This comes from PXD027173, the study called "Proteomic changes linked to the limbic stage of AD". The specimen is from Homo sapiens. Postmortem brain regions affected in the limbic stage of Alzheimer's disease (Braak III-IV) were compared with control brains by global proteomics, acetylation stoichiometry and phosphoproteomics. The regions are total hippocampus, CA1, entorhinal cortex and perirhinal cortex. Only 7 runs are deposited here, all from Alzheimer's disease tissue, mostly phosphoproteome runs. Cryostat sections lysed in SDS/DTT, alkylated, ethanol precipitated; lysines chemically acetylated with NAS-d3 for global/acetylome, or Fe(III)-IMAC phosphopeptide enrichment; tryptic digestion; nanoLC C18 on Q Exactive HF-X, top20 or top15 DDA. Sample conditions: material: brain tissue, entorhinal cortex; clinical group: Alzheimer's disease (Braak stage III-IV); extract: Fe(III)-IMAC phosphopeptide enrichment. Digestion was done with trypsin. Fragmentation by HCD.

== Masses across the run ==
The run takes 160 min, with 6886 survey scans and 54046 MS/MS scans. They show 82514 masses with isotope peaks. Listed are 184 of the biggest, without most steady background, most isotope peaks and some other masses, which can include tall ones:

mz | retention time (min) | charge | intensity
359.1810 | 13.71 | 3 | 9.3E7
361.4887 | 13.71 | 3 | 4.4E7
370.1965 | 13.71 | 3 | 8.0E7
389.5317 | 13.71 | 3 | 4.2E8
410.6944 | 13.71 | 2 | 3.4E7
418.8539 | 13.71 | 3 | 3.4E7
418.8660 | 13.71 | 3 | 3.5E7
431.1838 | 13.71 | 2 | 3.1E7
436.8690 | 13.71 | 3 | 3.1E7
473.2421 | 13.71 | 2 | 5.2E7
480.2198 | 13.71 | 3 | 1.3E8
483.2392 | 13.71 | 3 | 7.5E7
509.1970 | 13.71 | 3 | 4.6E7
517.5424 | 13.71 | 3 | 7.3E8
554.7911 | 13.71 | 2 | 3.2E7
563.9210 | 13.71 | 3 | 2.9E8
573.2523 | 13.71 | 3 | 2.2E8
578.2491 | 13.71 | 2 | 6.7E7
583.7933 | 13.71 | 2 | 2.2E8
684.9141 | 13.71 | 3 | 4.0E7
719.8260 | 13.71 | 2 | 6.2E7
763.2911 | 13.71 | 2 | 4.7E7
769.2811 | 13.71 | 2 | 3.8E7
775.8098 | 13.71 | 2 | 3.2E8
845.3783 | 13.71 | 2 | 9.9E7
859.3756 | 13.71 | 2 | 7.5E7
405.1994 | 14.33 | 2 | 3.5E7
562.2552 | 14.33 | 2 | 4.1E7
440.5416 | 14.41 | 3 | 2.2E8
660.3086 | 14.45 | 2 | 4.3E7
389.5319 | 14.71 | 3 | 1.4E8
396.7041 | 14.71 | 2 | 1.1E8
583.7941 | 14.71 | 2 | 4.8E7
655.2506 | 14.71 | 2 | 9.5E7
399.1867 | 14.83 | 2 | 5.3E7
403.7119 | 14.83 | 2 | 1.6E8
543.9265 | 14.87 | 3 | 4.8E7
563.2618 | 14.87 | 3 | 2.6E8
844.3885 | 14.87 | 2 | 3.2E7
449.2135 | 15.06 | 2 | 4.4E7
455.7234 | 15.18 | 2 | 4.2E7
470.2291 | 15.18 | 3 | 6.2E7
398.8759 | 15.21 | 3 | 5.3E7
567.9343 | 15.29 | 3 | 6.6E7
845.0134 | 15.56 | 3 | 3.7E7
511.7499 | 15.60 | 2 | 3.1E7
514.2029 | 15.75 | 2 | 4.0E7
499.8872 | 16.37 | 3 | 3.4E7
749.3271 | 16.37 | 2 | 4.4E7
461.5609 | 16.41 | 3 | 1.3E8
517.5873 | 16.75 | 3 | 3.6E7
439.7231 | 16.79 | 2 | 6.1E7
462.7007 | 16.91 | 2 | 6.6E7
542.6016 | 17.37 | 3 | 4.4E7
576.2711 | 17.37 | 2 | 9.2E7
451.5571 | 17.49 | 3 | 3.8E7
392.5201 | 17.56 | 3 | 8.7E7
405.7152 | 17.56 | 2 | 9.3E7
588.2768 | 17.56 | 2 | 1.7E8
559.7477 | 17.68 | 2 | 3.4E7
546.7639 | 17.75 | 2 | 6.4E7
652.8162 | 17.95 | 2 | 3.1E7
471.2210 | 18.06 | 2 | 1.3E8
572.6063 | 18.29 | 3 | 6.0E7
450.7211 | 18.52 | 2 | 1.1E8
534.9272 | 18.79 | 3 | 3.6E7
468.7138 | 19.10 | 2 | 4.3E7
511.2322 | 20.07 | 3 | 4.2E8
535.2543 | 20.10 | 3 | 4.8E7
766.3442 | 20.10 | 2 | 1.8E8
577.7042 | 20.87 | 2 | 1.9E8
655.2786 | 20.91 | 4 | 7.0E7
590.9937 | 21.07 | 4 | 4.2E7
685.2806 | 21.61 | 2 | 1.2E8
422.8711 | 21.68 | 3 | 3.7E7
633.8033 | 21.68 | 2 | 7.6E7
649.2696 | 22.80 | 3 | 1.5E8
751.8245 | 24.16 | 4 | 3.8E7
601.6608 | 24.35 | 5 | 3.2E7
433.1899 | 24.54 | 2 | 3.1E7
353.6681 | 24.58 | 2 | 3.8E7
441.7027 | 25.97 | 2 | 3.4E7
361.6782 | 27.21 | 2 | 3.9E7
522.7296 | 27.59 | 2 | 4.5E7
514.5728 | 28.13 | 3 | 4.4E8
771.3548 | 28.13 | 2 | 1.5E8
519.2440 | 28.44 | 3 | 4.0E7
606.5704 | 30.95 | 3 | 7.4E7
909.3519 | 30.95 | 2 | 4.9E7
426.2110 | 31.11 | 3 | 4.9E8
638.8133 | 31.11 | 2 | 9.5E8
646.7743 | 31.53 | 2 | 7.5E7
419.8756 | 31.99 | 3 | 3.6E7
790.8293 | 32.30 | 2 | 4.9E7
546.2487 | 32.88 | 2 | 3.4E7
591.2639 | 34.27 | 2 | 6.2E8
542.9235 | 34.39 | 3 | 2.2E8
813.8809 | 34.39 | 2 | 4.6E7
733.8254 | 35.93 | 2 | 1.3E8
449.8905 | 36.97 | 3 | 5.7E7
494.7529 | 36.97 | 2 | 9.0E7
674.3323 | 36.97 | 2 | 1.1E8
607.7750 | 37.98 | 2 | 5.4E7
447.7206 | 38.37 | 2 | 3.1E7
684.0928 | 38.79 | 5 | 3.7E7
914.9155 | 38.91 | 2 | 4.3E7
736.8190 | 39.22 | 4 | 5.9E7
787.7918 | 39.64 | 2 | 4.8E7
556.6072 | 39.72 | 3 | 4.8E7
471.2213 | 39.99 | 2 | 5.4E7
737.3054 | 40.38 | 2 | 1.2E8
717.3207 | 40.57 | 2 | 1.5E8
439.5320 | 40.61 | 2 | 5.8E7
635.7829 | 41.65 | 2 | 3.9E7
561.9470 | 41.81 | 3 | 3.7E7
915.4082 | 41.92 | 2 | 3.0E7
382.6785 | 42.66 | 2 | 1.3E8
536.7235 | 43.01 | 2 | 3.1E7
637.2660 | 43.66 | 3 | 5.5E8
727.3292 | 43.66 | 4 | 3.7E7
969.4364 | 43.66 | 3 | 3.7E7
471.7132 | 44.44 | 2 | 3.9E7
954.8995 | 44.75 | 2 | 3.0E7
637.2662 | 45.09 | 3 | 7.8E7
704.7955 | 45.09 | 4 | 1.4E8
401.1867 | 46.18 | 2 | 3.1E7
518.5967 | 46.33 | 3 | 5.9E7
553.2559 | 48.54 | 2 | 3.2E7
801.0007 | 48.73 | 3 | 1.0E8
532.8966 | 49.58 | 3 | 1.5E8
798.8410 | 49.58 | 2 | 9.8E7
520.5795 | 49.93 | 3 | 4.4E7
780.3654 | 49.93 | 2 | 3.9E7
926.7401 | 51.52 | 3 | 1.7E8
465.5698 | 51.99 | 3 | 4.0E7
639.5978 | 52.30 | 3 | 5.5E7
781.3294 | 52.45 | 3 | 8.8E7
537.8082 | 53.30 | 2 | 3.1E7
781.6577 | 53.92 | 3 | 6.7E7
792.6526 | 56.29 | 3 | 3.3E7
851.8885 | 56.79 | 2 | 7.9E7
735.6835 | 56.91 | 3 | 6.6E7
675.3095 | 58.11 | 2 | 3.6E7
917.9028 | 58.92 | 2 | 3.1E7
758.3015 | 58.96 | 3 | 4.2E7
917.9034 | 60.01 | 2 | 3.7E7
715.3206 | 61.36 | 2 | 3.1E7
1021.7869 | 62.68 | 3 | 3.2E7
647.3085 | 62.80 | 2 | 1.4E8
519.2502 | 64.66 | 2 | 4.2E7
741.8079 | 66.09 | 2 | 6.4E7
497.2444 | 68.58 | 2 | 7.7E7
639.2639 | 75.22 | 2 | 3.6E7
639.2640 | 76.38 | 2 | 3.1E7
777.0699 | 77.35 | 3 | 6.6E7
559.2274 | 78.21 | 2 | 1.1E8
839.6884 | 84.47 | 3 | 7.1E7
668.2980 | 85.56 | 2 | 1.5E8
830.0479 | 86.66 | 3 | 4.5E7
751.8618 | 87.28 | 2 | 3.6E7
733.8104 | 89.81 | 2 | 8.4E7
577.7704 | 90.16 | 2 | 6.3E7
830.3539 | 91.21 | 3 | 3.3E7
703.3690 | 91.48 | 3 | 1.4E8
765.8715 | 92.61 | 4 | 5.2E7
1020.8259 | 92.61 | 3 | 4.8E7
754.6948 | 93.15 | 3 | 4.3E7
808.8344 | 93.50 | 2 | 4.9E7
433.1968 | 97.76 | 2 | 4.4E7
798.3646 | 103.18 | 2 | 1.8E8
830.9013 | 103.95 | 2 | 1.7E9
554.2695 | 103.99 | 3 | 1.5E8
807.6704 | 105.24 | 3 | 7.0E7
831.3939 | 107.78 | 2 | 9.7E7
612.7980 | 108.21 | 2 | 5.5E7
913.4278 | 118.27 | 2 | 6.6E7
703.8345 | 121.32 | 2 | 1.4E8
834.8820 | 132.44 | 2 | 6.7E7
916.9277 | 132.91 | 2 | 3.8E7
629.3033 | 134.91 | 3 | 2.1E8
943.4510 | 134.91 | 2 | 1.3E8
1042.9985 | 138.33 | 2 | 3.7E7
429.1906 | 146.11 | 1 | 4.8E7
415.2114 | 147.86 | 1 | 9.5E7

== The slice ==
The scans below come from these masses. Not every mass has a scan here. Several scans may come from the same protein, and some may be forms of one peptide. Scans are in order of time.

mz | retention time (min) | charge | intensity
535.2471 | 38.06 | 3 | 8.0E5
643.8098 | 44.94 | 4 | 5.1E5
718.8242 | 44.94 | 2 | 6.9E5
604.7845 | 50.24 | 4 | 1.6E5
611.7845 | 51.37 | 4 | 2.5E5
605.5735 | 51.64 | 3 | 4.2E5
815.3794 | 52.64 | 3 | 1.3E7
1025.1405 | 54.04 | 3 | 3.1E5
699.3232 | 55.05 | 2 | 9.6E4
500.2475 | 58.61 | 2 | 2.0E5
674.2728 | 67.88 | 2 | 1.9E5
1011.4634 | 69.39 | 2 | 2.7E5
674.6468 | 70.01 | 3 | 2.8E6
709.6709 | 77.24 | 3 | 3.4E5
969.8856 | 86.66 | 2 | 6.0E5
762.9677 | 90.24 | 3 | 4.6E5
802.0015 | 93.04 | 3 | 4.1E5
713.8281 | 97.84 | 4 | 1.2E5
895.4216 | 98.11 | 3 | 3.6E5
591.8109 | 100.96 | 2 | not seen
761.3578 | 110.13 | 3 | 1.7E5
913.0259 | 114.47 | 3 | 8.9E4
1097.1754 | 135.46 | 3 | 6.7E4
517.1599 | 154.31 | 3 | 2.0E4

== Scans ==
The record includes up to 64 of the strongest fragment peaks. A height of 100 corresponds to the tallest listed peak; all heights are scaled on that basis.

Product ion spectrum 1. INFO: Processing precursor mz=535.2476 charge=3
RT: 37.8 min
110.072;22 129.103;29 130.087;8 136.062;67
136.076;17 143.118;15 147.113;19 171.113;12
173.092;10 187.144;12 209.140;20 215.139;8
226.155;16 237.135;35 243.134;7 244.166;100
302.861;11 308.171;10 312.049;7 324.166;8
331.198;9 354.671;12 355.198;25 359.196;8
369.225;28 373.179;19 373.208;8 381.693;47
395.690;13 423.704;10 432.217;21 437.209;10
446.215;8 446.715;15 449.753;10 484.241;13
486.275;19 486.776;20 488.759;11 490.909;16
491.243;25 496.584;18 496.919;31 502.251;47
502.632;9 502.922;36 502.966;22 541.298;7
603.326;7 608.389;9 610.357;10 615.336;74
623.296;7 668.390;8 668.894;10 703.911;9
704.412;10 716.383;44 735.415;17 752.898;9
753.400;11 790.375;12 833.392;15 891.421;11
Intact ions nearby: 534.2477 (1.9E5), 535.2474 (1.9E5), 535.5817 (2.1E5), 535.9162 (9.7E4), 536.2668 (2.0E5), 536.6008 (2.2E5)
Peaks accounted for:
  147.113 y1 +K
  244.166 y2 +P
  373.208 y3 +E
  502.251 y4 +E
  615.336 y5 +L
  308.171 y5(2+)
  716.383 y6 +T
  129.103 b2(2+) +KK
  130.087 y1-17
  226.155 y2-18
  355.198 b3-17
  484.241 b4-17
  790.375 b7-98
  395.690 b7-98(2+)
  891.421 b8-98
  446.215 b8-98(2+)
  136.076 imm(Y)
Peptide: KKDEGS[+79.9663]YTLEEPK
Confidence: 0.99
From: Syndecan-3 (SDC3, O75056)

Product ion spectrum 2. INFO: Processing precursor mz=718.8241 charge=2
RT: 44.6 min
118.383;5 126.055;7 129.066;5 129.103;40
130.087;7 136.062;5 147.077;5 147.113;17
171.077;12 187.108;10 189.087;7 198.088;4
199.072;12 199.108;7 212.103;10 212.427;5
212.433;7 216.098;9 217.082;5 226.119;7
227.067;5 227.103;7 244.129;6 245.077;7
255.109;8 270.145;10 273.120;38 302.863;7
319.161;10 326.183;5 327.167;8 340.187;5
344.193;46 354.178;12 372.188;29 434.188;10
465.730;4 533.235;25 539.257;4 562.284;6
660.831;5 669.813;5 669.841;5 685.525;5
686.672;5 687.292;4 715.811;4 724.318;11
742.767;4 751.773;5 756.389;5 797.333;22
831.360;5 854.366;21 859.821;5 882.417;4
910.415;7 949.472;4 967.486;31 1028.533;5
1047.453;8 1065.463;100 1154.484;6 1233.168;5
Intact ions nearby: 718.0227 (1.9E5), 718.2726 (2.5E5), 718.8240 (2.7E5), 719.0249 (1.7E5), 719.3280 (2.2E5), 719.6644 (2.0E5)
Peaks accounted for:
  147.113 y1 +K
  854.366 y8
  1065.463 y10 +PN
  533.235 y10(2+)
  216.098 b3 +SGA
  273.120 b4 +G
  372.188 b5 +V
  129.103 y1-18
  130.087 y1-17
  756.389 y8-98
  967.486 y10-98
  1047.453 y10-18
  198.088 b3-18
  255.109 b4-18
  354.178 b5-18
  344.193 a5
  669.841 precursor-98(2+)
  129.066 int GA
  171.077 int ST-18
  189.087 int ST
  212.103 int PN
Peptide: SGAGVPNPSTSAS[+79.9663]PK
Confidence: 0.50
Other candidates: SGAGVPNPSTS[+79.9663]ASPK, 0.20; SGAGVPNPS[+79.9663]TSASPK, 0.10; SGAGVPNPST[+79.9663]SASPK, 0.10
Same sequence; the site is what is uncertain.
From: NAD-dependent protein deacetylase sirtuin-2 (SIRT2, Q8IXJ6)

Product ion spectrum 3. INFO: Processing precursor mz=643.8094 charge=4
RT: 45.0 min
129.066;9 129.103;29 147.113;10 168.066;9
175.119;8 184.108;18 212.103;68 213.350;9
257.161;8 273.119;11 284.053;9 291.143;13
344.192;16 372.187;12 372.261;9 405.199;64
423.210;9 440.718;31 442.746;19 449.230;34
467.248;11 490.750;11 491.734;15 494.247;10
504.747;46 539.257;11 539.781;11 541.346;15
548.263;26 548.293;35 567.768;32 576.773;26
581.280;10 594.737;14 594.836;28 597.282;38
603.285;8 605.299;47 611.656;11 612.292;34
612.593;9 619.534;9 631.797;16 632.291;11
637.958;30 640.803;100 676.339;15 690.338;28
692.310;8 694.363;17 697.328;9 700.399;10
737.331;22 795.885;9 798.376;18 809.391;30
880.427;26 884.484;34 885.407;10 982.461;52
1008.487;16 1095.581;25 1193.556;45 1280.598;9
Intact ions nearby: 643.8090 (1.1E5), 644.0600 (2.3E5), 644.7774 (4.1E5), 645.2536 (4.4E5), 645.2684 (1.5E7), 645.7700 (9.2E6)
Peaks accounted for:
  147.113 y1 +K
  372.261 y3 +PK
  539.257 y4 +S[+79.9663]
  697.328 y6 +SA
  798.376 y7 +T
  885.407 y8 +S
  982.461 y9 +P
  491.734 y9(2+)
  1193.556 y11 +PN
  597.282 y11(2+)
  423.210 b3 +REH
  494.247 b4 +A
  581.280 b5 +S
  291.143 b5(2+)
  694.363 b6 +I
  809.391 b7 +D
  405.199 b7(2+)
  880.427 b8 +A
  440.718 b8(2+)
  1008.487 b9 +Q
  504.747 b9(2+)
  548.263 b10(2+) +S
  576.773 b11(2+) +G
  612.292 b12(2+) +A
  1280.598 b13 +G
  640.803 b13(2+)
  690.338 b14(2+) +V
  795.885 b16(2+) +PN
  129.103 y1-18
  700.399 y7-98
  884.484 y9-98
  442.746 y9-98(2+)
  1095.581 y11-98
  548.293 y11-98(2+)
  567.768 b11-18(2+)
  603.285 b12-18(2+)
  631.797 b13-18(2+)
  632.291 b13-17(2+)
  129.066 int GA
  184.108 int PN-28
  212.103 int PN
  273.119 int QSG
Peptide: REHASIDAQSGAGVPNPSTSAS[+79.9663]PKK
Confidence: 0.95
From: NAD-dependent protein deacetylase sirtuin-2 (SIRT2, Q8IXJ6)

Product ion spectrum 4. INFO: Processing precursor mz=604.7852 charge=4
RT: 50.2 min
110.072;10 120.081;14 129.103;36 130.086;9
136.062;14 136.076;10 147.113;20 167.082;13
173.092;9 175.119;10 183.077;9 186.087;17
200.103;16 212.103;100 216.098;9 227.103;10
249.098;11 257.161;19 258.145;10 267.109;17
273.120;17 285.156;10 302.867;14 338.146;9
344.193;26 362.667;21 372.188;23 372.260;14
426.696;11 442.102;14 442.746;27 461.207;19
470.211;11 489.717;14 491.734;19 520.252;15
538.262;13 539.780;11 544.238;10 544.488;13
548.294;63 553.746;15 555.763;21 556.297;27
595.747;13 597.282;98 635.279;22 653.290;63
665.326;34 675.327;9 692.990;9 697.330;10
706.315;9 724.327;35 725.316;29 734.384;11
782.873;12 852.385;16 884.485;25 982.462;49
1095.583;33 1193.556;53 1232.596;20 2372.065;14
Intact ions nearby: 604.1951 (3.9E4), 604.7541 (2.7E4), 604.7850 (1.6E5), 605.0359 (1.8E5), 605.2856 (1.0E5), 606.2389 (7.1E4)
Against scan 3, the neutral mass is about 156.10 Da lighter. Recurring here: that scan's y1, y3, y6, y9, y9(2+), y11 and y11(2+). Moved by the same mass: scan 3's b3 to 267.109 (b2 here), b4 to 338.146 (b3 here), b6 to 538.262 (b5 here), b7 to 653.290 (b6 here), b8 to 724.327 (b7 here).
Peaks accounted for:
  147.113 y1 +K
  372.260 y3 +PK
  697.330 y6 +SAS[+79.9663]
  982.462 y9 +PST
  491.734 y9(2+)
  1193.556 y11 +PN
  597.282 y11(2+)
  675.327 y13(2+) +GV
  782.873 y16(2+) +SGA
  267.109 b2 +EH
  338.146 b3 +A
  538.262 b5 +SI
  653.290 b6 +D
  724.327 b7 +A
  362.667 b7(2+)
  852.385 b8 +Q
  426.696 b8(2+)
  470.211 b9(2+) +S
  129.103 y1-18
  130.086 y1-17
  884.485 y9-98
  442.746 y9-98(2+)
  1095.583 y11-98
  548.294 y11-98(2+)
  249.098 b2-18
  520.252 b5-18
  635.279 b6-18
  706.315 b7-18
  461.207 b9-18(2+)
  489.717 b10-18(2+)
  553.746 b12-18(2+)
  186.087 int GAG
  200.103 int AQ
  212.103 int PN
  216.098 int QS
  273.120 int QSG
  285.156 int GAGV
  110.072 imm(H)
Peptide: EHASIDAQSGAGVPNPSTSAS[+79.9663]PKK
Confidence: 0.80
Other candidates: EHASIDAQSGAGVPNPSTS[+79.9663]ASPKK, 0.15
Same sequence; the site is what is uncertain.
From: NAD-dependent protein deacetylase sirtuin-2 (SIRT2, Q8IXJ6)

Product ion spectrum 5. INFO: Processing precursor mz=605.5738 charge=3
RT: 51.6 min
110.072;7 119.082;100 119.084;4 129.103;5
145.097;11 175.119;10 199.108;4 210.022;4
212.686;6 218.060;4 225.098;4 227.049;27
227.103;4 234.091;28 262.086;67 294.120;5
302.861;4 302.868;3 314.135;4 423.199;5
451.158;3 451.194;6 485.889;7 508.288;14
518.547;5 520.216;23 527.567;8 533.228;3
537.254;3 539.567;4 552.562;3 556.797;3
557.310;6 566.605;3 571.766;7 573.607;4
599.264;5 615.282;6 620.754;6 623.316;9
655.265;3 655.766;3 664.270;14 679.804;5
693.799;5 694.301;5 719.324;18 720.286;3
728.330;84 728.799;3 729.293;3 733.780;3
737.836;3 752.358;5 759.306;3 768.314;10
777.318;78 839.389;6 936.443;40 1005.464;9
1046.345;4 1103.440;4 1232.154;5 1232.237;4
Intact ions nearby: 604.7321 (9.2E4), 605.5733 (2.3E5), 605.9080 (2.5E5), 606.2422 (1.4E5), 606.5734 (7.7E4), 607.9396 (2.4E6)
Peaks accounted for:
  175.119 y1 +R
  508.288 y4 +SFV
  623.316 y5 +D
  752.358 y6 +E
  839.389 y7 +S
  936.443 y8 +P
  1103.440 y9 +S[+79.9663]
  620.754 y10(2+) +H
  664.270 y11(2+) +S
  777.318 y13(2+) +PE
  518.547 y13(3+)
  262.086 b2 +TC[+57.0215]
  1005.464 y9-98
  571.766 y10-98(2+)
  615.282 y11-98(2+)
  655.265 y11-18(2+)
  679.804 y12-98(2+)
  728.330 y13-98(2+)
  768.314 y13-18(2+)
  234.091 a2
  199.108 int PE-28
  225.098 int SH
  227.103 int PE
  314.135 int PES
  451.194 int PESH
  110.072 imm(H)
  655.766 y11-18(2+) isotope
Peptide: TC[+57.0215]PESHS[+79.9663]PSEDSFVR
Confidence: 0.99
From: Isoform 2 of Solute carrier organic anion transporter family member 3A1 (SLCO3A1, Q9UIG8-2)

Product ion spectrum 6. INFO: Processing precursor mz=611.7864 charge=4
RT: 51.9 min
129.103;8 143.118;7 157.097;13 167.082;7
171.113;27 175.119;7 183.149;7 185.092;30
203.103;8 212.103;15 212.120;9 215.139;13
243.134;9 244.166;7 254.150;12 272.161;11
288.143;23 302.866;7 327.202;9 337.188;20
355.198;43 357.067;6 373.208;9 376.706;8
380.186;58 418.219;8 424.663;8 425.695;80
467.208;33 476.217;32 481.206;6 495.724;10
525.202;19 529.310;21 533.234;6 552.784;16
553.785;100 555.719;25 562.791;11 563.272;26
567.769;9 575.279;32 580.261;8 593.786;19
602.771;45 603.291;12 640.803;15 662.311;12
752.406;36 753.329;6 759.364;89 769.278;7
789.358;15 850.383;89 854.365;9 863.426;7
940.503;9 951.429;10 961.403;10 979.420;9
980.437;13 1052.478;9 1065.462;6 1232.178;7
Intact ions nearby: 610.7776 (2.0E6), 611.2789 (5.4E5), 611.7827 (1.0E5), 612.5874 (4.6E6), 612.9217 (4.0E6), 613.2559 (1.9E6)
Relative to scan 3, the neutral mass is about 128.09 Da lighter. Shared peaks include scan 3's b13(2+). Moved by the same mass, divided by the ion's charge: scan 3's y3 to 244.166 (y2 here), y9 to 854.365 (y8 here), y11 to 1065.462 (y10 here), y11(2+) to 533.234 (y10(2+) here).
Peaks accounted for:
  244.166 y2 +PK
  854.365 y8
  1065.462 y10 +PN
  533.234 y10(2+)
  640.803 b13(2+)
  563.272 b17(3+)
  129.103 y1-18
  157.097 y3-98(2+)
  602.771 y12-17(2+)
  203.103 b3-18(2+)
  567.769 b11-18(2+)
  603.291 b12-18(2+)
Peptide: REHASIDAQSGAGVPNPSTSAS[+79.9663]PK
Confidence: 0.80
Other candidates: another sequence or form, 0.20
From: NAD-dependent protein deacetylase sirtuin-2 (SIRT2, Q8IXJ6), if the peptide is right

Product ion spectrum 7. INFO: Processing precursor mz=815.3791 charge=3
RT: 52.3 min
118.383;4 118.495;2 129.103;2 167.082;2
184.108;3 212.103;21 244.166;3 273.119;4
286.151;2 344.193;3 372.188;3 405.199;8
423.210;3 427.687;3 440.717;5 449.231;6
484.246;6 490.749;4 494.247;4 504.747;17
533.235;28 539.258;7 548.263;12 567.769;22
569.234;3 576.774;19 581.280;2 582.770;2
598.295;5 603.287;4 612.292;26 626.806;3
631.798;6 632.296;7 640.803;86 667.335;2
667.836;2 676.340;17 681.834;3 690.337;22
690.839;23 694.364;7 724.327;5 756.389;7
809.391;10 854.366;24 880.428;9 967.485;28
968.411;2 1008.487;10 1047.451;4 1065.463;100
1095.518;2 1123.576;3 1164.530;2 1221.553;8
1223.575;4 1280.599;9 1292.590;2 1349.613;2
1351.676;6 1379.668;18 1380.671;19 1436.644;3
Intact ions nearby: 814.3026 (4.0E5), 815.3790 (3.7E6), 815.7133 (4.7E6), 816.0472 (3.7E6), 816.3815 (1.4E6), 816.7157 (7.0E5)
Compared with scan 3, this peptide measures about 128.09 Da lighter. Shared peaks include scan 3's b9, b9(2+), b10(2+), b11(2+), b12(2+), b13, b13(2+) and b14(2+). Shifted by that mass, divided by the ion's charge: scan 3's y3 to 244.166 (y2 here), y6 to 569.234 (y5 here), y9 to 854.366 (y8 here), y9(2+) to 427.687 (y8(2+) here), y11 to 1065.463 (y10 here).
Peaks accounted for:
  244.166 y2 +PK
  569.234 y5 +SAS[+79.9663]
  854.366 y8 +PST
  427.687 y8(2+)
  968.411 y9 +N
  1065.463 y10 +P
  533.235 y10(2+)
  1164.530 y11 +V
  582.770 y11(2+)
  1221.553 y12 +G
  1292.590 y13 +A
  1349.613 y14 +G
  1436.644 y15 +S
  286.151 b2 +RE
  423.210 b3 +H
  494.247 b4 +A
  581.280 b5 +S
  694.364 b6 +I
  809.391 b7 +D
  405.199 b7(2+)
  880.428 b8 +A
  440.717 b8(2+)
  1008.487 b9 +Q
  504.747 b9(2+)
  1095.518 b10 +S
  548.263 b10(2+)
  576.774 b11(2+) +G
  1223.575 b12 +A
  612.292 b12(2+)
  1280.599 b13 +G
  640.803 b13(2+)
  1379.668 b14 +V
  690.337 b14(2+)
  129.103 y1-18
  756.389 y8-98
  967.485 y10-98
  1047.451 y10-18
  484.246 y10-98(2+)
  1123.576 y12-98
  539.258 b10-18(2+)
  567.769 b11-18(2+)
  603.287 b12-18(2+)
  631.798 b13-18(2+)
  632.296 b13-17(2+)
  1351.676 a14
  184.108 int PN-28
  212.103 int PN
  273.119 int QSG
  690.839 b14(2+) isotope
  1380.671 b14 isotope
Peptide: REHASIDAQSGAGVPNPSTSAS[+79.9663]PK
Confidence: 0.65
Other candidates: REHASIDAQSGAGVPNPSTS[+79.9663]ASPK, 0.30
Same sequence; the site is what is uncertain.
From: NAD-dependent protein deacetylase sirtuin-2 (SIRT2, Q8IXJ6)

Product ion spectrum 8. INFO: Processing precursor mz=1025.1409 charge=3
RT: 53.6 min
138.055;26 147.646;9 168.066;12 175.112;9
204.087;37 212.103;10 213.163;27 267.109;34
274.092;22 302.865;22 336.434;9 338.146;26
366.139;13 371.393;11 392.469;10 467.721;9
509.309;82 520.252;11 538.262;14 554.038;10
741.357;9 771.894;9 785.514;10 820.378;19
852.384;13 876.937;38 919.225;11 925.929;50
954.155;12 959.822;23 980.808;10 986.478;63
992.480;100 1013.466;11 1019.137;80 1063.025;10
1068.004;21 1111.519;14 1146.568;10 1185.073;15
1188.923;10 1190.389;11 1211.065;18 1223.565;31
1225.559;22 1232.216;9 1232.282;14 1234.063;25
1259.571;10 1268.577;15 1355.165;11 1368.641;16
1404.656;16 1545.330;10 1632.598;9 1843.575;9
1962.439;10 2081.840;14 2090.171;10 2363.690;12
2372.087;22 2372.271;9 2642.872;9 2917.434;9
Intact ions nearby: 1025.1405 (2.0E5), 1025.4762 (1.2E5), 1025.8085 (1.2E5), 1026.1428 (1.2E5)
Peaks accounted for:
  509.309 y5
  820.378 y15(2+)
  925.929 y17(2+) +PN
  1068.004 y21(2+)
  1111.519 y22(2+) +S
  1211.065 y24(2+) +AQ
  1268.577 y25(2+) +D
  1368.641 y27(2+) +SI
  267.109 b2 +EH
  338.146 b3 +A
  538.262 b5 +SI
  852.384 b8 +DAQ
  1223.565 b13
  876.937 y17-98(2+)
  1259.571 y25-18(2+)
  1355.165 y28-98(2+)
  204.087 b4-18(2+)
  520.252 b5-18
  1234.063 b25-98(2+)
  992.480 precursor-98(3+)
  1019.137 precursor-18(3+)
  212.103 int PN
Peptide: EHASIDAQSGAGVPNPSTSAS[+79.9663]PKKS[+79.9663]PPPAK
Confidence: 0.40
Other candidates: EHASIDAQSGAGVPNPSTS[+79.9663]AS[+79.9663]PKKSPPPAK, 0.10; EHASIDAQSGAGVPNPS[+79.9663]TSAS[+79.9663]PKKSPPPAK, 0.10; EHASIDAQSGAGVPNPSTS[+79.9663]ASPKKS[+79.9663]PPPAK, 0.10; another sequence or form, 0.30
Same sequence; the site is what is uncertain.
From: NAD-dependent protein deacetylase sirtuin-2 (SIRT2, Q8IXJ6), if the peptide is right

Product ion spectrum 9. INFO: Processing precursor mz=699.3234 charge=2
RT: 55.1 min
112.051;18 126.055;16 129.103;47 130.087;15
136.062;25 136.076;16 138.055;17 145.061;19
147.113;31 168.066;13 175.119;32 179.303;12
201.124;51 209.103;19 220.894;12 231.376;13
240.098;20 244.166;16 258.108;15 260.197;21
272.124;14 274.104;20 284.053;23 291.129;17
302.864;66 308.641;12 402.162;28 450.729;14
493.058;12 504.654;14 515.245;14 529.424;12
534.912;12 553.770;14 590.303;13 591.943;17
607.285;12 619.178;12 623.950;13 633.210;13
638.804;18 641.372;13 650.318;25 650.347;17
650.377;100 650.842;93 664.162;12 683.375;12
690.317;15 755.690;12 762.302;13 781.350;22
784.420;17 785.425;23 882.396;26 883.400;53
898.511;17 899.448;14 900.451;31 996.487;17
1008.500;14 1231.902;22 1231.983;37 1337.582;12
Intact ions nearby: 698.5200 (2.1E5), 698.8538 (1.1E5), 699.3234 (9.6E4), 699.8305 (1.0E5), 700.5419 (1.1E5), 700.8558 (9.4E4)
Peaks accounted for:
  147.113 y1 +K
  244.166 y2 +P
  607.285 y5 +PVS[+79.9663]
  781.350 y7 +SS
  882.396 y8 +T
  145.061 b2 +SG
  274.104 b3 +E
  402.162 b4 +Q
  515.245 b5 +I
  129.103 y1-18
  130.087 y1-17
  683.375 y7-98
  784.420 y8-98
  785.425 y8-98 isotope
  883.400 y8 isotope
Peptide: SGEQITSSPVS[+79.9663]PK at M+1
Confidence: 0.90
From: Inositol hexakisphosphate and diphosphoinositol-pentakisphosphate kinase 2 (PPIP5K2, O43314)

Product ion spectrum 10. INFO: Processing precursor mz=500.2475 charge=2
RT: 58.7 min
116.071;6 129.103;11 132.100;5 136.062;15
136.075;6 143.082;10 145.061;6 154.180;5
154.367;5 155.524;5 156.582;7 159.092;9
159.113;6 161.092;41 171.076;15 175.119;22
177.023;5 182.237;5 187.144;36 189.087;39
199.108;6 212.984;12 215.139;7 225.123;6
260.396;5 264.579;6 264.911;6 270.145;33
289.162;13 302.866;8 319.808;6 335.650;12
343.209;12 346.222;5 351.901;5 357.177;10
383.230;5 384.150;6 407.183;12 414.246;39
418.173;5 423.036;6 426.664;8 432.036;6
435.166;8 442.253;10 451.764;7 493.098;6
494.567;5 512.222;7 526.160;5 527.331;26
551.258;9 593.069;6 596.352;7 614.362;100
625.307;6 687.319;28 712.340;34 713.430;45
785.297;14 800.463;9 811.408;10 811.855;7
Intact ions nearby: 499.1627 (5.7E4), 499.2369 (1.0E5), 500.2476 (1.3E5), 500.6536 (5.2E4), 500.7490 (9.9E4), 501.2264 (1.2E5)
Peaks accounted for:
  175.119 y1 +R
  512.222 y4 +AVS[+79.9663]
  625.307 y5 +L
  712.340 y6 +S
  811.408 y7 +V
  189.087 b2 +TS
  343.209 y3-98
  414.246 y4-98
  527.331 y5-98
  614.362 y6-98
  713.430 y7-98
  800.463 y8-98
  171.076 b2-18
  270.145 b3-18
  357.177 b4-18
  161.092 a2
Peptide: TSVSLAVS[+79.9663]R
Confidence: 0.99
From: AP-2 complex subunit alpha-2 (AP2A2, O94973)

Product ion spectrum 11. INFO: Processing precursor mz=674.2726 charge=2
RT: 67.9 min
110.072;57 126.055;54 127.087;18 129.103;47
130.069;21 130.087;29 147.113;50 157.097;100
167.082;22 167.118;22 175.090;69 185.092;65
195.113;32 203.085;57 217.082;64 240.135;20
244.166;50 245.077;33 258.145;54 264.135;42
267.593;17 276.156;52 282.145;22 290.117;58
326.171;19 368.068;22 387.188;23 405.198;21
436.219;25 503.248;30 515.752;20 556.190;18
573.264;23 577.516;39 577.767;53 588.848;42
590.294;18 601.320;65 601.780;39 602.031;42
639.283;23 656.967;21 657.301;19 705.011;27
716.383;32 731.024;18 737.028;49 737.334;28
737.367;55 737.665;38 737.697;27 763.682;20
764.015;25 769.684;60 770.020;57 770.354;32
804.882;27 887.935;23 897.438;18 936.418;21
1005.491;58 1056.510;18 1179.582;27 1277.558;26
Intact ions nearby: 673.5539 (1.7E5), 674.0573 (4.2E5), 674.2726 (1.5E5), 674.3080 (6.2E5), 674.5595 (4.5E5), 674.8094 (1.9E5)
Relative to scan 1, the neutral mass is about 256.19 Da lighter. Shared peaks include scan 1's y1, y2 and y6.
Peaks accounted for:
  147.113 y1 +K
  244.166 y2 +P
  716.383 y6
  245.077 b2 +DE
  129.103 y1-18
  130.087 y1-17
  1005.491 y9-98
  503.248 y9-98(2+)
  217.082 a2
Peptide: DEGS[+79.9663]YTLEEPK
Confidence: 0.75
Other candidates: another sequence or form, 0.25
From: Syndecan-3 (SDC3, O75056), if the peptide is right

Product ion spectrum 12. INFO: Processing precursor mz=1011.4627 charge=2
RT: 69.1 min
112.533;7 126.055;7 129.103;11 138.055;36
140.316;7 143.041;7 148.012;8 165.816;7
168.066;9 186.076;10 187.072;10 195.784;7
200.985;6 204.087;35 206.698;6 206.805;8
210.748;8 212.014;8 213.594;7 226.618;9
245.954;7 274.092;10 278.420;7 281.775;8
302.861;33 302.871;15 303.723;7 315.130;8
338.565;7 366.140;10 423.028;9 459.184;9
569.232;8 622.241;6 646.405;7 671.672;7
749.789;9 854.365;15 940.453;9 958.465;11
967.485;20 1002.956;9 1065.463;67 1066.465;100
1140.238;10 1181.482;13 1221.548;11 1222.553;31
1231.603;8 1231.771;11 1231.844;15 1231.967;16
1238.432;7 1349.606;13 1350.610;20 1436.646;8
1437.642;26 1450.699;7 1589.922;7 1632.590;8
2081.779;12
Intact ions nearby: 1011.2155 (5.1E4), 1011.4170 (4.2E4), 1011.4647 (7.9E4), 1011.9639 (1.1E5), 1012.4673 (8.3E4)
Peaks accounted for:
  569.232 y5
  854.365 y8 +PST
  1065.463 y10 +PN
  1221.548 y12 +GV
  1349.606 y14 +GA
  1436.646 y15 +S
  129.103 y1-18
  967.485 y10-98
  1002.956 precursor-17(2+)
  1350.610 y14 isotope
Peptide: ASIDAQSGAGVPNPSTSAS[+79.9663]PK
Confidence: 0.75
Other candidates: ASIDAQSGAGVPNPSTS[+79.9663]ASPK, 0.15
Same sequence; the site is what is uncertain.
From: NAD-dependent protein deacetylase sirtuin-2 (SIRT2, Q8IXJ6)

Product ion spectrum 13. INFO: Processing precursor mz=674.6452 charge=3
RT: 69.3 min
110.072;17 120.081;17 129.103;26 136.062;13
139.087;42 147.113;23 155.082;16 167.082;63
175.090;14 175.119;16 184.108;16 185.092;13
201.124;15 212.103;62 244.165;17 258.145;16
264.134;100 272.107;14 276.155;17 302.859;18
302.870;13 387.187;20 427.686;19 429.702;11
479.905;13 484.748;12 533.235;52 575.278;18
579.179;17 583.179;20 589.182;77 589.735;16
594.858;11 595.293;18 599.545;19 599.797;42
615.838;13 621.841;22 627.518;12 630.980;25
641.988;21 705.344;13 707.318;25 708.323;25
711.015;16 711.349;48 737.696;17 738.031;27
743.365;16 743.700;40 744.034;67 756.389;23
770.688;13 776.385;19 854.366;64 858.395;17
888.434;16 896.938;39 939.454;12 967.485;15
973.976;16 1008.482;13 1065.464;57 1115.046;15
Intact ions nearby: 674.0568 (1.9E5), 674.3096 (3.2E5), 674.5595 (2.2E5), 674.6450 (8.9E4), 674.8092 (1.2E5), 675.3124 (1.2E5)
Peaks accounted for:
  147.113 y1 +K
  244.165 y2 +P
  854.366 y8
  427.686 y8(2+)
  1065.464 y10 +PN
  533.235 y10(2+)
  387.187 b4
  858.395 b10
  129.103 y1-18
  756.389 y8-98
  967.485 y10-98
  939.454 b11-18
  641.988 precursor-98(3+)
Peptide: ASIDAQSGAGVPNPSTSAS[+79.9663]PK
Confidence: 0.70
Other candidates: ASIDAQSGAGVPNPSTS[+79.9663]ASPK, 0.10; another sequence or form, 0.20
Same sequence; the site is what is uncertain.
From: NAD-dependent protein deacetylase sirtuin-2 (SIRT2, Q8IXJ6)

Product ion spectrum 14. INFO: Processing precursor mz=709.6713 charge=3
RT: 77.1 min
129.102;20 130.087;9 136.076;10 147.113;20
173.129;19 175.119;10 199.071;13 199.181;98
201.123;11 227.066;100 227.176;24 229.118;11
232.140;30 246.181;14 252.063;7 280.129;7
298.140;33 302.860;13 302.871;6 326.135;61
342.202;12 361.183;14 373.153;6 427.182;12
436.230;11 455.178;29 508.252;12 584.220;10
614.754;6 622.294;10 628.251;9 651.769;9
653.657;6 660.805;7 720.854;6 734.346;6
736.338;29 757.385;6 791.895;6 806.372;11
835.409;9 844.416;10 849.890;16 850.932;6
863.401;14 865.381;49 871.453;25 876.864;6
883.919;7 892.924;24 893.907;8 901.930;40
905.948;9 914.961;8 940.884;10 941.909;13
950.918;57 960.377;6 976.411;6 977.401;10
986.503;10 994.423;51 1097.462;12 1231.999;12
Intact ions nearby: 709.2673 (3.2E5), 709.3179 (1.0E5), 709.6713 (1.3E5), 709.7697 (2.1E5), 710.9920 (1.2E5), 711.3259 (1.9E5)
Peaks accounted for:
  147.113 y1 +K
  1097.462 y10
  734.346 y14(2+)
  806.372 y16(2+) +GS
  849.890 y17(2+) +S
  950.918 y19(2+) +DS
  227.176 b2 +LI
  342.202 b3 +D
  129.102 y1-18
  130.087 y1-17
  757.385 y16-98(2+)
  844.416 y18-98(2+)
  901.930 y19-98(2+)
  941.909 y19-18(2+)
  199.181 a2
Peptide: LIDSSGSASVLTHSS[+79.9663]SGNSLK
Confidence: 0.30
Other candidates: LIDSSGSASVLTHS[+79.9663]SSGNSLK, 0.30; LIDSSGSASVLTHSSS[+79.9663]GNSLK, 0.15; LIDSSGSASVLT[+79.9663]HSSSGNSLK, 0.10; another sequence or form, 0.15
Same sequence; the site is what is uncertain.
From: Oxysterol-binding protein-related protein 9 (OSBPL9, Q96SU4)

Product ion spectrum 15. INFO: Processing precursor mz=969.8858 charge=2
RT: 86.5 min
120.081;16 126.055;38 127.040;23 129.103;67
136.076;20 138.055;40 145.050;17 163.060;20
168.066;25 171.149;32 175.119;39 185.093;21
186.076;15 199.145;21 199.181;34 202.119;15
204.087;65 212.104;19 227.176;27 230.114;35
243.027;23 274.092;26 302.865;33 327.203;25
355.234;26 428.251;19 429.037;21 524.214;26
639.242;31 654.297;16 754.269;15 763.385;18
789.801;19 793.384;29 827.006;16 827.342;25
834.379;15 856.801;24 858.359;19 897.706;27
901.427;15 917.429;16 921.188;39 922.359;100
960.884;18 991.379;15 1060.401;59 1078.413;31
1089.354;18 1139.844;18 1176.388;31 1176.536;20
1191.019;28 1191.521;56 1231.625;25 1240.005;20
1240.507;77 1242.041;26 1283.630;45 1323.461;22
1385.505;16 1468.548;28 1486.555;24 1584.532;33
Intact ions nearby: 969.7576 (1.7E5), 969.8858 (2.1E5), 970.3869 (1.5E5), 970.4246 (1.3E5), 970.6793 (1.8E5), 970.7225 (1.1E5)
Peaks accounted for:
  175.119 y1 +R
  524.214 y4 +SM[+15.9949]D
  639.242 y5 +D
  754.269 y6 +D
  922.359 y8 +PA
  1089.354 y9 +S[+79.9663]
  1176.388 y10 +S
  1323.461 y11 +F
  1584.532 y13 +TC[+57.0215]
  856.801 y14(2+) +Q
  227.176 b2 +LL
  355.234 b3 +Q
  763.385 b6 +TC[+57.0215]F
  858.359 y8-64
  991.379 y9-98
  1078.413 y10-98
  1385.505 y12-98
  1486.555 y13-98
  199.181 a2
  960.884 precursor-18(2+)
  120.081 imm(F)
Peptide: LLQTC[+57.0215]FSS[+79.9663]PADDSM[+15.9949]DR
Confidence: 0.99
From: Hsp70-binding protein 1 (HSPBP1, Q9NZL4)

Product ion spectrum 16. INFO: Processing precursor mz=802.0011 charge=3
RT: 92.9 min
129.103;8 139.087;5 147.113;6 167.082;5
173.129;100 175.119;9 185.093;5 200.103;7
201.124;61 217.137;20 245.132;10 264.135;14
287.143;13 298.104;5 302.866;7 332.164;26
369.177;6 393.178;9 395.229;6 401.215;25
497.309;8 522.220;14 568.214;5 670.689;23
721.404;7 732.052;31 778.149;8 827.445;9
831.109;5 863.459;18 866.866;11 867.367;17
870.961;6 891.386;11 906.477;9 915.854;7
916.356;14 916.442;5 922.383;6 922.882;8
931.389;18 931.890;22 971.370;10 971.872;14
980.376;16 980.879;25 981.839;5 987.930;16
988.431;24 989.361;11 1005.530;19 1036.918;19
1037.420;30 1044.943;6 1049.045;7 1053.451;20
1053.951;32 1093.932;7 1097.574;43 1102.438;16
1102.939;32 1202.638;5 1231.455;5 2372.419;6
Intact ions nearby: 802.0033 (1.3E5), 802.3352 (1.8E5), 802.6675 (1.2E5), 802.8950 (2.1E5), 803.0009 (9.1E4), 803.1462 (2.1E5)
Peaks accounted for:
  175.119 y1 +R
  401.215 y3 +PE
  568.214 y4 +S[+79.9663]
  989.361 y7 +YEE
  1102.438 y8 +I
  915.854 y14(2+)
  980.376 y15(2+) +E
  1036.918 y16(2+) +L
  201.124 b2 +SL
  332.164 b3 +M
  891.386 y7-98
  866.866 y14-98(2+)
  931.389 y15-98(2+)
  987.930 y16-98(2+)
  1053.451 y17-98(2+)
  1093.932 y17-17(2+)
  173.129 a2
  217.137 int LM-28
  245.132 int LM
  867.367 y14-98(2+) isotope
  916.356 y14(2+) isotope
  931.890 y15-98(2+) isotope
  980.879 y15(2+) isotope
  988.431 y16-98(2+) isotope
  1037.420 y16(2+) isotope
  1053.951 y17-98(2+) isotope
Peptide: SLMLENTEC[+57.0215]HSIYEES[+79.9663]PER
Confidence: 0.99
From: WD repeat-containing protein 47 (WDR47, O94967)

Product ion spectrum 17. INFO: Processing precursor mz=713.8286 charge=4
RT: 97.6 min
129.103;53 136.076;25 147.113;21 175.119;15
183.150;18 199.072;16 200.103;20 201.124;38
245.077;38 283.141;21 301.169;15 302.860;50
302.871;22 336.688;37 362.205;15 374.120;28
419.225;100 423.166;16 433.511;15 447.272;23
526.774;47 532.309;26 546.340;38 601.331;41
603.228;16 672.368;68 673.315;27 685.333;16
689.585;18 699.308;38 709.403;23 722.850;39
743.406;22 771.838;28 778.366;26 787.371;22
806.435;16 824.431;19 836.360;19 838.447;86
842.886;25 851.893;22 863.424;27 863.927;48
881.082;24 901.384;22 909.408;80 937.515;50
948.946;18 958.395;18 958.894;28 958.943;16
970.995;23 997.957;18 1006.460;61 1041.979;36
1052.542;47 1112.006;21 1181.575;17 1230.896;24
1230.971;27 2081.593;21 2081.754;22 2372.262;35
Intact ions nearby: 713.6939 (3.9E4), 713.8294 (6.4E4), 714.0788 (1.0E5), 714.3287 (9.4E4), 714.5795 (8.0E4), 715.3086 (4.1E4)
Peaks accounted for:
  147.113 y1 +K
  362.205 y3 +SQ
  419.225 y4 +G
  532.309 y5 +L
  699.308 y6 +S[+79.9663]
  771.838 y14(2+)
  836.360 y15(2+) +E
  958.395 y17(2+) +DE
  447.272 b4
  546.340 b5 +V
  709.403 b6 +Y
  838.447 b7 +E
  937.515 b8 +V
  1052.542 b9 +D
  526.774 b9(2+)
  1181.575 b10 +E
  948.946 b16(2+)
  1006.460 b17(2+) +D
  1041.979 b18(2+) +A
  129.103 y1-18
  601.331 y6-98
  301.169 y6-98(2+)
  672.368 y7-98
  336.688 y7-98(2+)
  743.406 y8-98
  673.315 y13-98(2+)
  722.850 y14-98(2+)
  787.371 y15-98(2+)
  851.893 y16-98(2+)
  909.408 y17-98(2+)
  958.943 y18-98(2+)
  997.957 b17-17(2+)
  1112.006 b20-98(2+)
  183.150 a2
  245.077 int DE
  374.120 int DEE
  423.166 int AAS[+79.9663]L
  136.076 imm(Y)
  958.894 y17(2+) isotope
Peptide: LPVHVYEVDEEVDKDEDAAS[+79.9663]LGSQK
Confidence: 0.99
From: Dedicator of cytokinesis protein 9 (DOCK9, Q9BZ29)

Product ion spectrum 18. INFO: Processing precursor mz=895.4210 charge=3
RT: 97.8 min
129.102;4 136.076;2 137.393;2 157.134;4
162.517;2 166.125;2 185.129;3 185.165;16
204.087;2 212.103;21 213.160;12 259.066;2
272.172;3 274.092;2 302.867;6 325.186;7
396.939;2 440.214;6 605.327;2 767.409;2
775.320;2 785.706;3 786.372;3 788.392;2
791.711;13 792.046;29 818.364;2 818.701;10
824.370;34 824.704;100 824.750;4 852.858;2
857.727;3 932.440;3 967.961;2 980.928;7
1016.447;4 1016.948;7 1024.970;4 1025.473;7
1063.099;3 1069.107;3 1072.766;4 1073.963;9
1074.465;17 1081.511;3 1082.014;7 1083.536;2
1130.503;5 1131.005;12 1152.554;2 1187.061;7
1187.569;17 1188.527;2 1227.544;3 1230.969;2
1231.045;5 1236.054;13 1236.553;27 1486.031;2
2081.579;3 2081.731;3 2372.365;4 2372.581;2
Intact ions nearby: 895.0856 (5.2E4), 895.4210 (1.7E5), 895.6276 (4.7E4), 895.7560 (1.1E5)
Peaks accounted for:
  605.327 y6
  980.928 y18(2+)
  1016.447 y19(2+) +A
  1073.963 y20(2+) +D
  1130.503 y21(2+) +I
  1236.054 y23(2+) +PN
  824.370 y23(3+)
  213.160 b2 +IV
  129.102 y1-18
  1024.970 y20-98(2+)
  1081.511 y21-98(2+)
  1187.061 y23-98(2+)
  1227.544 y23-17(2+)
  1083.536 b21-98(2+)
  1188.527 b22-17(2+)
  185.165 a2
  824.704 y23(3+) isotope
  1016.948 y19(2+) isotope
  1025.473 y20-98(2+) isotope
  1074.465 y20(2+) isotope
  1082.014 y21-98(2+) isotope
  1131.005 y21(2+) isotope
  1187.569 y23-98(2+) isotope
  1236.553 y23(2+) isotope
Peptide: IVPNIDAGSIISDTERS[+79.9663]DDGKESGK at M+1
Confidence: 0.35
Other candidates: IVPNIDAGSIIS[+79.9663]DTERSDDGKESGK at M+1, 0.30; IVPNIDAGS[+79.9663]IISDTERSDDGKESGK at M+1, 0.15; IVPNIDAGSIISDT[+79.9663]ERSDDGKESGK at M+1, 0.10
Same sequence; the site is what is uncertain.
From: Neurobeachin (NBEA, Q8NFP9)

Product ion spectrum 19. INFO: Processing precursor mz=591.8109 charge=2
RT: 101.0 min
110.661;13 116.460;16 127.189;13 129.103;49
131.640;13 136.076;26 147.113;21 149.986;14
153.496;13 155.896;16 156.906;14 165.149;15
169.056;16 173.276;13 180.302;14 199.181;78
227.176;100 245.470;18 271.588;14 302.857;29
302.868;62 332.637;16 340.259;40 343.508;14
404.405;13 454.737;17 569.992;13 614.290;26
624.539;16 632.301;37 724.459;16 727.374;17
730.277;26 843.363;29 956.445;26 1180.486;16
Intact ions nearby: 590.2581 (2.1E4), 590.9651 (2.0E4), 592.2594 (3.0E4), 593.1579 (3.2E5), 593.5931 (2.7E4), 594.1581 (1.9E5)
Peaks accounted for:
  147.113 y1 +K
  730.277 y7
  843.363 y8 +L
  956.445 y9 +L
  227.176 b2 +LL
  340.259 b3 +L
  129.103 y1-18
  632.301 y7-98
  199.181 a2
Peptide: LLLLGTS[+79.9663]NSGK
Confidence: 0.35
Other candidates: LLLLGTSNS[+79.9663]GK, 0.35; LLLLGT[+79.9663]SNSGK, 0.20
Same sequence; the site is what is uncertain.
From: Guanine nucleotide-binding protein G(z) subunit alpha (GNAZ, P19086)

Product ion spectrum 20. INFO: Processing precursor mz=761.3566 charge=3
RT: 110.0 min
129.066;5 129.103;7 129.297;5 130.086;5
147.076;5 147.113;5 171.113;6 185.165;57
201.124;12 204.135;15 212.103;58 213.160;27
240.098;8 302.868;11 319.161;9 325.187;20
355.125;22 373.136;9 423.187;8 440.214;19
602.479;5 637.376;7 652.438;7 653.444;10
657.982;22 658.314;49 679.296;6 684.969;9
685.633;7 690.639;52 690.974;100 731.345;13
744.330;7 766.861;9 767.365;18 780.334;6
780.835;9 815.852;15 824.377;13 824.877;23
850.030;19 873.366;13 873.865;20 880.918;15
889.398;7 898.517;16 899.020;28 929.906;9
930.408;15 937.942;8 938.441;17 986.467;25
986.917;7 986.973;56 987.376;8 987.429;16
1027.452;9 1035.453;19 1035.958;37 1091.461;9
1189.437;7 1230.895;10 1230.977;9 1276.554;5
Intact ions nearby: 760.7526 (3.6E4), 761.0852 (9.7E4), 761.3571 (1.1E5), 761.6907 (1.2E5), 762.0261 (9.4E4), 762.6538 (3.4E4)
Peaks accounted for:
  147.113 y1 +K
  204.135 y2 +G
  319.161 y3 +D
  987.376 y8
  1189.437 y10 +SD
  780.334 y14(2+)
  815.852 y15(2+) +A
  873.366 y16(2+) +D
  929.906 y17(2+) +I
  1035.453 y19(2+) +PN
  690.639 y19(3+)
  213.160 b2 +IV
  129.103 y1-18
  130.086 y1-17
  889.398 y8-98
  1091.461 y10-98
  731.345 y14-98(2+)
  766.861 y15-98(2+)
  824.377 y16-98(2+)
  880.918 y17-98(2+)
  937.942 y18-98(2+)
  986.467 y19-98(2+)
  185.165 a2
  325.187 int PNI
  440.214 int PNID
  690.974 y19(3+) isotope
  780.835 y14(2+) isotope
  824.877 y16-98(2+) isotope
  873.865 y16(2+) isotope
  930.408 y17(2+) isotope
  938.441 y18-98(2+) isotope
  986.973 y19-98(2+) isotope
  1035.958 y19(2+) isotope
Peptide: IVPNIDAGSIISDTERS[+79.9663]DDGK
Confidence: 0.75
Other candidates: IVPNIDAGSIISDT[+79.9663]ERSDDGK, 0.25
Same sequence; the site is what is uncertain.
From: Neurobeachin (NBEA, Q8NFP9)

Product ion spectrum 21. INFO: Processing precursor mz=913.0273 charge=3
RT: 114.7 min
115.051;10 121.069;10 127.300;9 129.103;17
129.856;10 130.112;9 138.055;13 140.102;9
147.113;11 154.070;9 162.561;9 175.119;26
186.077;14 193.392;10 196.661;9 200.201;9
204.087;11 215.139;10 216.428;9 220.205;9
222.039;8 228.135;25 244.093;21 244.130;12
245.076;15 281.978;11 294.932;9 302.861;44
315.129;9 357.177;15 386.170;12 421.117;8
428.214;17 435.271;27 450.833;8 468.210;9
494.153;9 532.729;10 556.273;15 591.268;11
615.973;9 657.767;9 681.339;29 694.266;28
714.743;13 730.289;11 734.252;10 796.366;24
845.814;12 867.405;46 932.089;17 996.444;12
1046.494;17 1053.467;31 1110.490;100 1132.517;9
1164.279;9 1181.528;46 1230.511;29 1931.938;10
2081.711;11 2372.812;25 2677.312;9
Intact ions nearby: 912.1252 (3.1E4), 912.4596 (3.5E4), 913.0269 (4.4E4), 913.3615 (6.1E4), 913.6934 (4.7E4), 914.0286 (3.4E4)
Peaks accounted for:
  175.119 y1 +R
  435.271 y3 +FL
  681.339 y5 +MD
  796.366 y6 +D
  867.405 y7 +A
  996.444 y8 +E
  1053.467 y9 +G
  1110.490 y10 +G
  1181.528 y11 +A
  591.268 y11(2+)
  228.135 b2 +VQ
  357.177 b3 +E
  428.214 b4 +A
  556.273 b5 +Q
  115.051 int GG
  244.093 int QD
  315.129 int AQD
Peptide: VQEAQDSDSDS[+79.9663]EGGAAGGEADMDFLR
Confidence: 0.40
Other candidates: VQEAQDSDS[+79.9663]DSEGGAAGGEADMDFLR, 0.30; VQEAQDS[+79.9663]DSDSEGGAAGGEADMDFLR, 0.30
Same sequence; the site is what is uncertain.
From: NAD-dependent protein deacetylase sirtuin-2 (SIRT2, Q8IXJ6)

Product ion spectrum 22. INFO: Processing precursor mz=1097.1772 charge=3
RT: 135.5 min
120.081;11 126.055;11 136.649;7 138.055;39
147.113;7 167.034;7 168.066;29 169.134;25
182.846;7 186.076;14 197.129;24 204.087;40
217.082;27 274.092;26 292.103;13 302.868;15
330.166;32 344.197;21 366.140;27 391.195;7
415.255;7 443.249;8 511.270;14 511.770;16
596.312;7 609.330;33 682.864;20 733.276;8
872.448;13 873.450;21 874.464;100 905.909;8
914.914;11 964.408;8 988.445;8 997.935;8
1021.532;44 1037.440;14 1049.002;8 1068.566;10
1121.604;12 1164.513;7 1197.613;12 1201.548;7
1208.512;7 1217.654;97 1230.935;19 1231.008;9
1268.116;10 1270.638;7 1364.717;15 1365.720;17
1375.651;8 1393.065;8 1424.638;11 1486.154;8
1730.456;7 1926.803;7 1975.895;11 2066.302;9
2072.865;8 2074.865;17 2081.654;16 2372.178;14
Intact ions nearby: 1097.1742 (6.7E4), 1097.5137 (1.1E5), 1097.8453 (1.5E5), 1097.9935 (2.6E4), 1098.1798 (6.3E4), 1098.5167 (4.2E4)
Peaks accounted for:
  391.195 y3 +SER
  874.464 y8
  1021.532 y9 +F
  511.270 y9(2+)
  1217.654 y11 +PV
  609.330 y11(2+)
  1364.717 y12 +F
  682.864 y12(2+)
  217.082 b2 +SE
  330.166 b3 +L
  443.249 b4 +I
  872.448 b8
  1068.566 b10 +PV
  1197.613 b11 +E
  2072.865 b18
  415.255 a4
  169.134 int PV-28
  197.129 int PV
  344.197 int FPV
  120.081 imm(F)
  511.770 y9(2+) isotope
  1365.720 y12 isotope
Peptide: SELISEGRPVETDS[+79.9663]ESEFPVFPTALTSER
Confidence: 0.50
Other candidates: SELISEGRPVET[+79.9663]DSESEFPVFPTALTSER, 0.20; SELISEGRPVETDSES[+79.9663]EFPVFPTALTSER, 0.15
Same sequence; the site is what is uncertain.
From: Rho GTPase-activating protein 21 (ARHGAP21, Q5T5U3)

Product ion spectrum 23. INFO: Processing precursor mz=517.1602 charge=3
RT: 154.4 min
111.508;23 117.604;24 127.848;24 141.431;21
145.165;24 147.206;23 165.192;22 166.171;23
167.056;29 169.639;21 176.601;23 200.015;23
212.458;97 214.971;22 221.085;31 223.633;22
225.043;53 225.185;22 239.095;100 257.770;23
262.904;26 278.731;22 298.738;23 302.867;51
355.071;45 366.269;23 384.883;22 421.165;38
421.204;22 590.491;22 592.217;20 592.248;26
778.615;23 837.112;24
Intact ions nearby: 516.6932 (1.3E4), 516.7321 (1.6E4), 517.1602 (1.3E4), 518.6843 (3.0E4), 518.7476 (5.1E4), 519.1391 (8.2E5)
Peaks accounted for:
  592.217 b6
Peptide: DSSSTNLES[+79.9663]M[+15.9949]DTS[+79.9663]
Confidence: 0.15
Other candidates: DSSSTNLES[+79.9663]M[+15.9949]DT[+79.9663]S, 0.10; DSSSTNLESM[+15.9949]DT[+79.9663]S[+79.9663], 0.05; another sequence or form, 0.70
Same sequence; the site is what is uncertain.
From: Cullin-associated NEDD8-dissociated protein 1 (CAND1, Q86VP6), if the peptide is right

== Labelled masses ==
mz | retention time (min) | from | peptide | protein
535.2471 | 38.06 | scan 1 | KKDEGS[+79.9663]YTLEEPK | SDC3
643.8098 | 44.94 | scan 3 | REHASIDAQSGAGVPNPSTSAS[+79.9663]PKK | SIRT2
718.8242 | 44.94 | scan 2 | SGAGVPNPSTSAS[+79.9663]PK (site uncertain) | SIRT2
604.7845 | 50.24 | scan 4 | EHASIDAQSGAGVPNPSTSAS[+79.9663]PKK (site uncertain) | SIRT2
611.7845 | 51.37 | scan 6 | REHASIDAQSGAGVPNPSTSAS[+79.9663]PK (uncertain) | SIRT2, if the peptide is right
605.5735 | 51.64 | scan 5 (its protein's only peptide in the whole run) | TC[+57.0215]PESHS[+79.9663]PSEDSFVR | SLCO3A1 (rests on one peptide)
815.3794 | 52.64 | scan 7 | REHASIDAQSGAGVPNPSTSAS[+79.9663]PK (site uncertain) | SIRT2
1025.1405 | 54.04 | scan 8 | EHASIDAQSGAGVPNPSTSAS[+79.9663]PKKS[+79.9663]PPPAK (only a guess) | SIRT2, if the peptide is right
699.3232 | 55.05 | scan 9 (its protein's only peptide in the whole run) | SGEQITSSPVS[+79.9663]PK at M+1 | PPIP5K2 (rests on one peptide)
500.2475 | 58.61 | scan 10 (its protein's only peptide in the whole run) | TSVSLAVS[+79.9663]R | AP2A2 (rests on one peptide)
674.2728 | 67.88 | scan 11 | DEGS[+79.9663]YTLEEPK (uncertain) | SDC3, if the peptide is right
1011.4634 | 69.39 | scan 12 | ASIDAQSGAGVPNPSTSAS[+79.9663]PK (site uncertain) | SIRT2
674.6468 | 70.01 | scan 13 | ASIDAQSGAGVPNPSTSAS[+79.9663]PK (site uncertain) | SIRT2
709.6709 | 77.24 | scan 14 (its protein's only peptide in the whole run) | LIDSSGSASVLTHSS[+79.9663]SGNSLK (site uncertain) | OSBPL9 (rests on one peptide)
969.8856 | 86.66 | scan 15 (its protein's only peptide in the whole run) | LLQTC[+57.0215]FSS[+79.9663]PADDSM[+15.9949]DR | HSPBP1 (rests on one peptide)
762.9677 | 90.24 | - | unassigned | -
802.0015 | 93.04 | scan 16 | SLMLENTEC[+57.0215]HSIYEES[+79.9663]PER | WDR47
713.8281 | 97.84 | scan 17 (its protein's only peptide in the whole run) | LPVHVYEVDEEVDKDEDAAS[+79.9663]LGSQK | DOCK9 (rests on one peptide)
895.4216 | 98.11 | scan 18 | IVPNIDAGSIISDTERS[+79.9663]DDGKESGK at M+1 (site uncertain) | NBEA
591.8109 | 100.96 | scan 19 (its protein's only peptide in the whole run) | LLLLGTS[+79.9663]NSGK (site uncertain) | GNAZ (rests on one peptide)
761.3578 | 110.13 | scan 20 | IVPNIDAGSIISDTERS[+79.9663]DDGK (site uncertain) | NBEA
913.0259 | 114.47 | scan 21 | VQEAQDSDSDS[+79.9663]EGGAAGGEADMDFLR (site uncertain) | SIRT2
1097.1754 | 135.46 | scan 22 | SELISEGRPVETDS[+79.9663]ESEFPVFPTALTSER (site uncertain) | ARHGAP21
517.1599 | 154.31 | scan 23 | DSSSTNLES[+79.9663]M[+15.9949]DTS[+79.9663] (only a guess) | CAND1, if the peptide is right

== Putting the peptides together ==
- Scans 2, 3, 4, 7, 12, 13 and 21: 6 peptides of NAD-dependent protein deacetylase sirtuin-2 (SIRT2, Q8IXJ6). These scans cover residues 17-42 and 347-371 of its 389 residues. Scans 6 and 8 may belong here too.
- Scans 18 and 20: 2 peptides of Neurobeachin (NBEA, Q8NFP9). These scans cover residues 1251-1275 of its 2946 residues.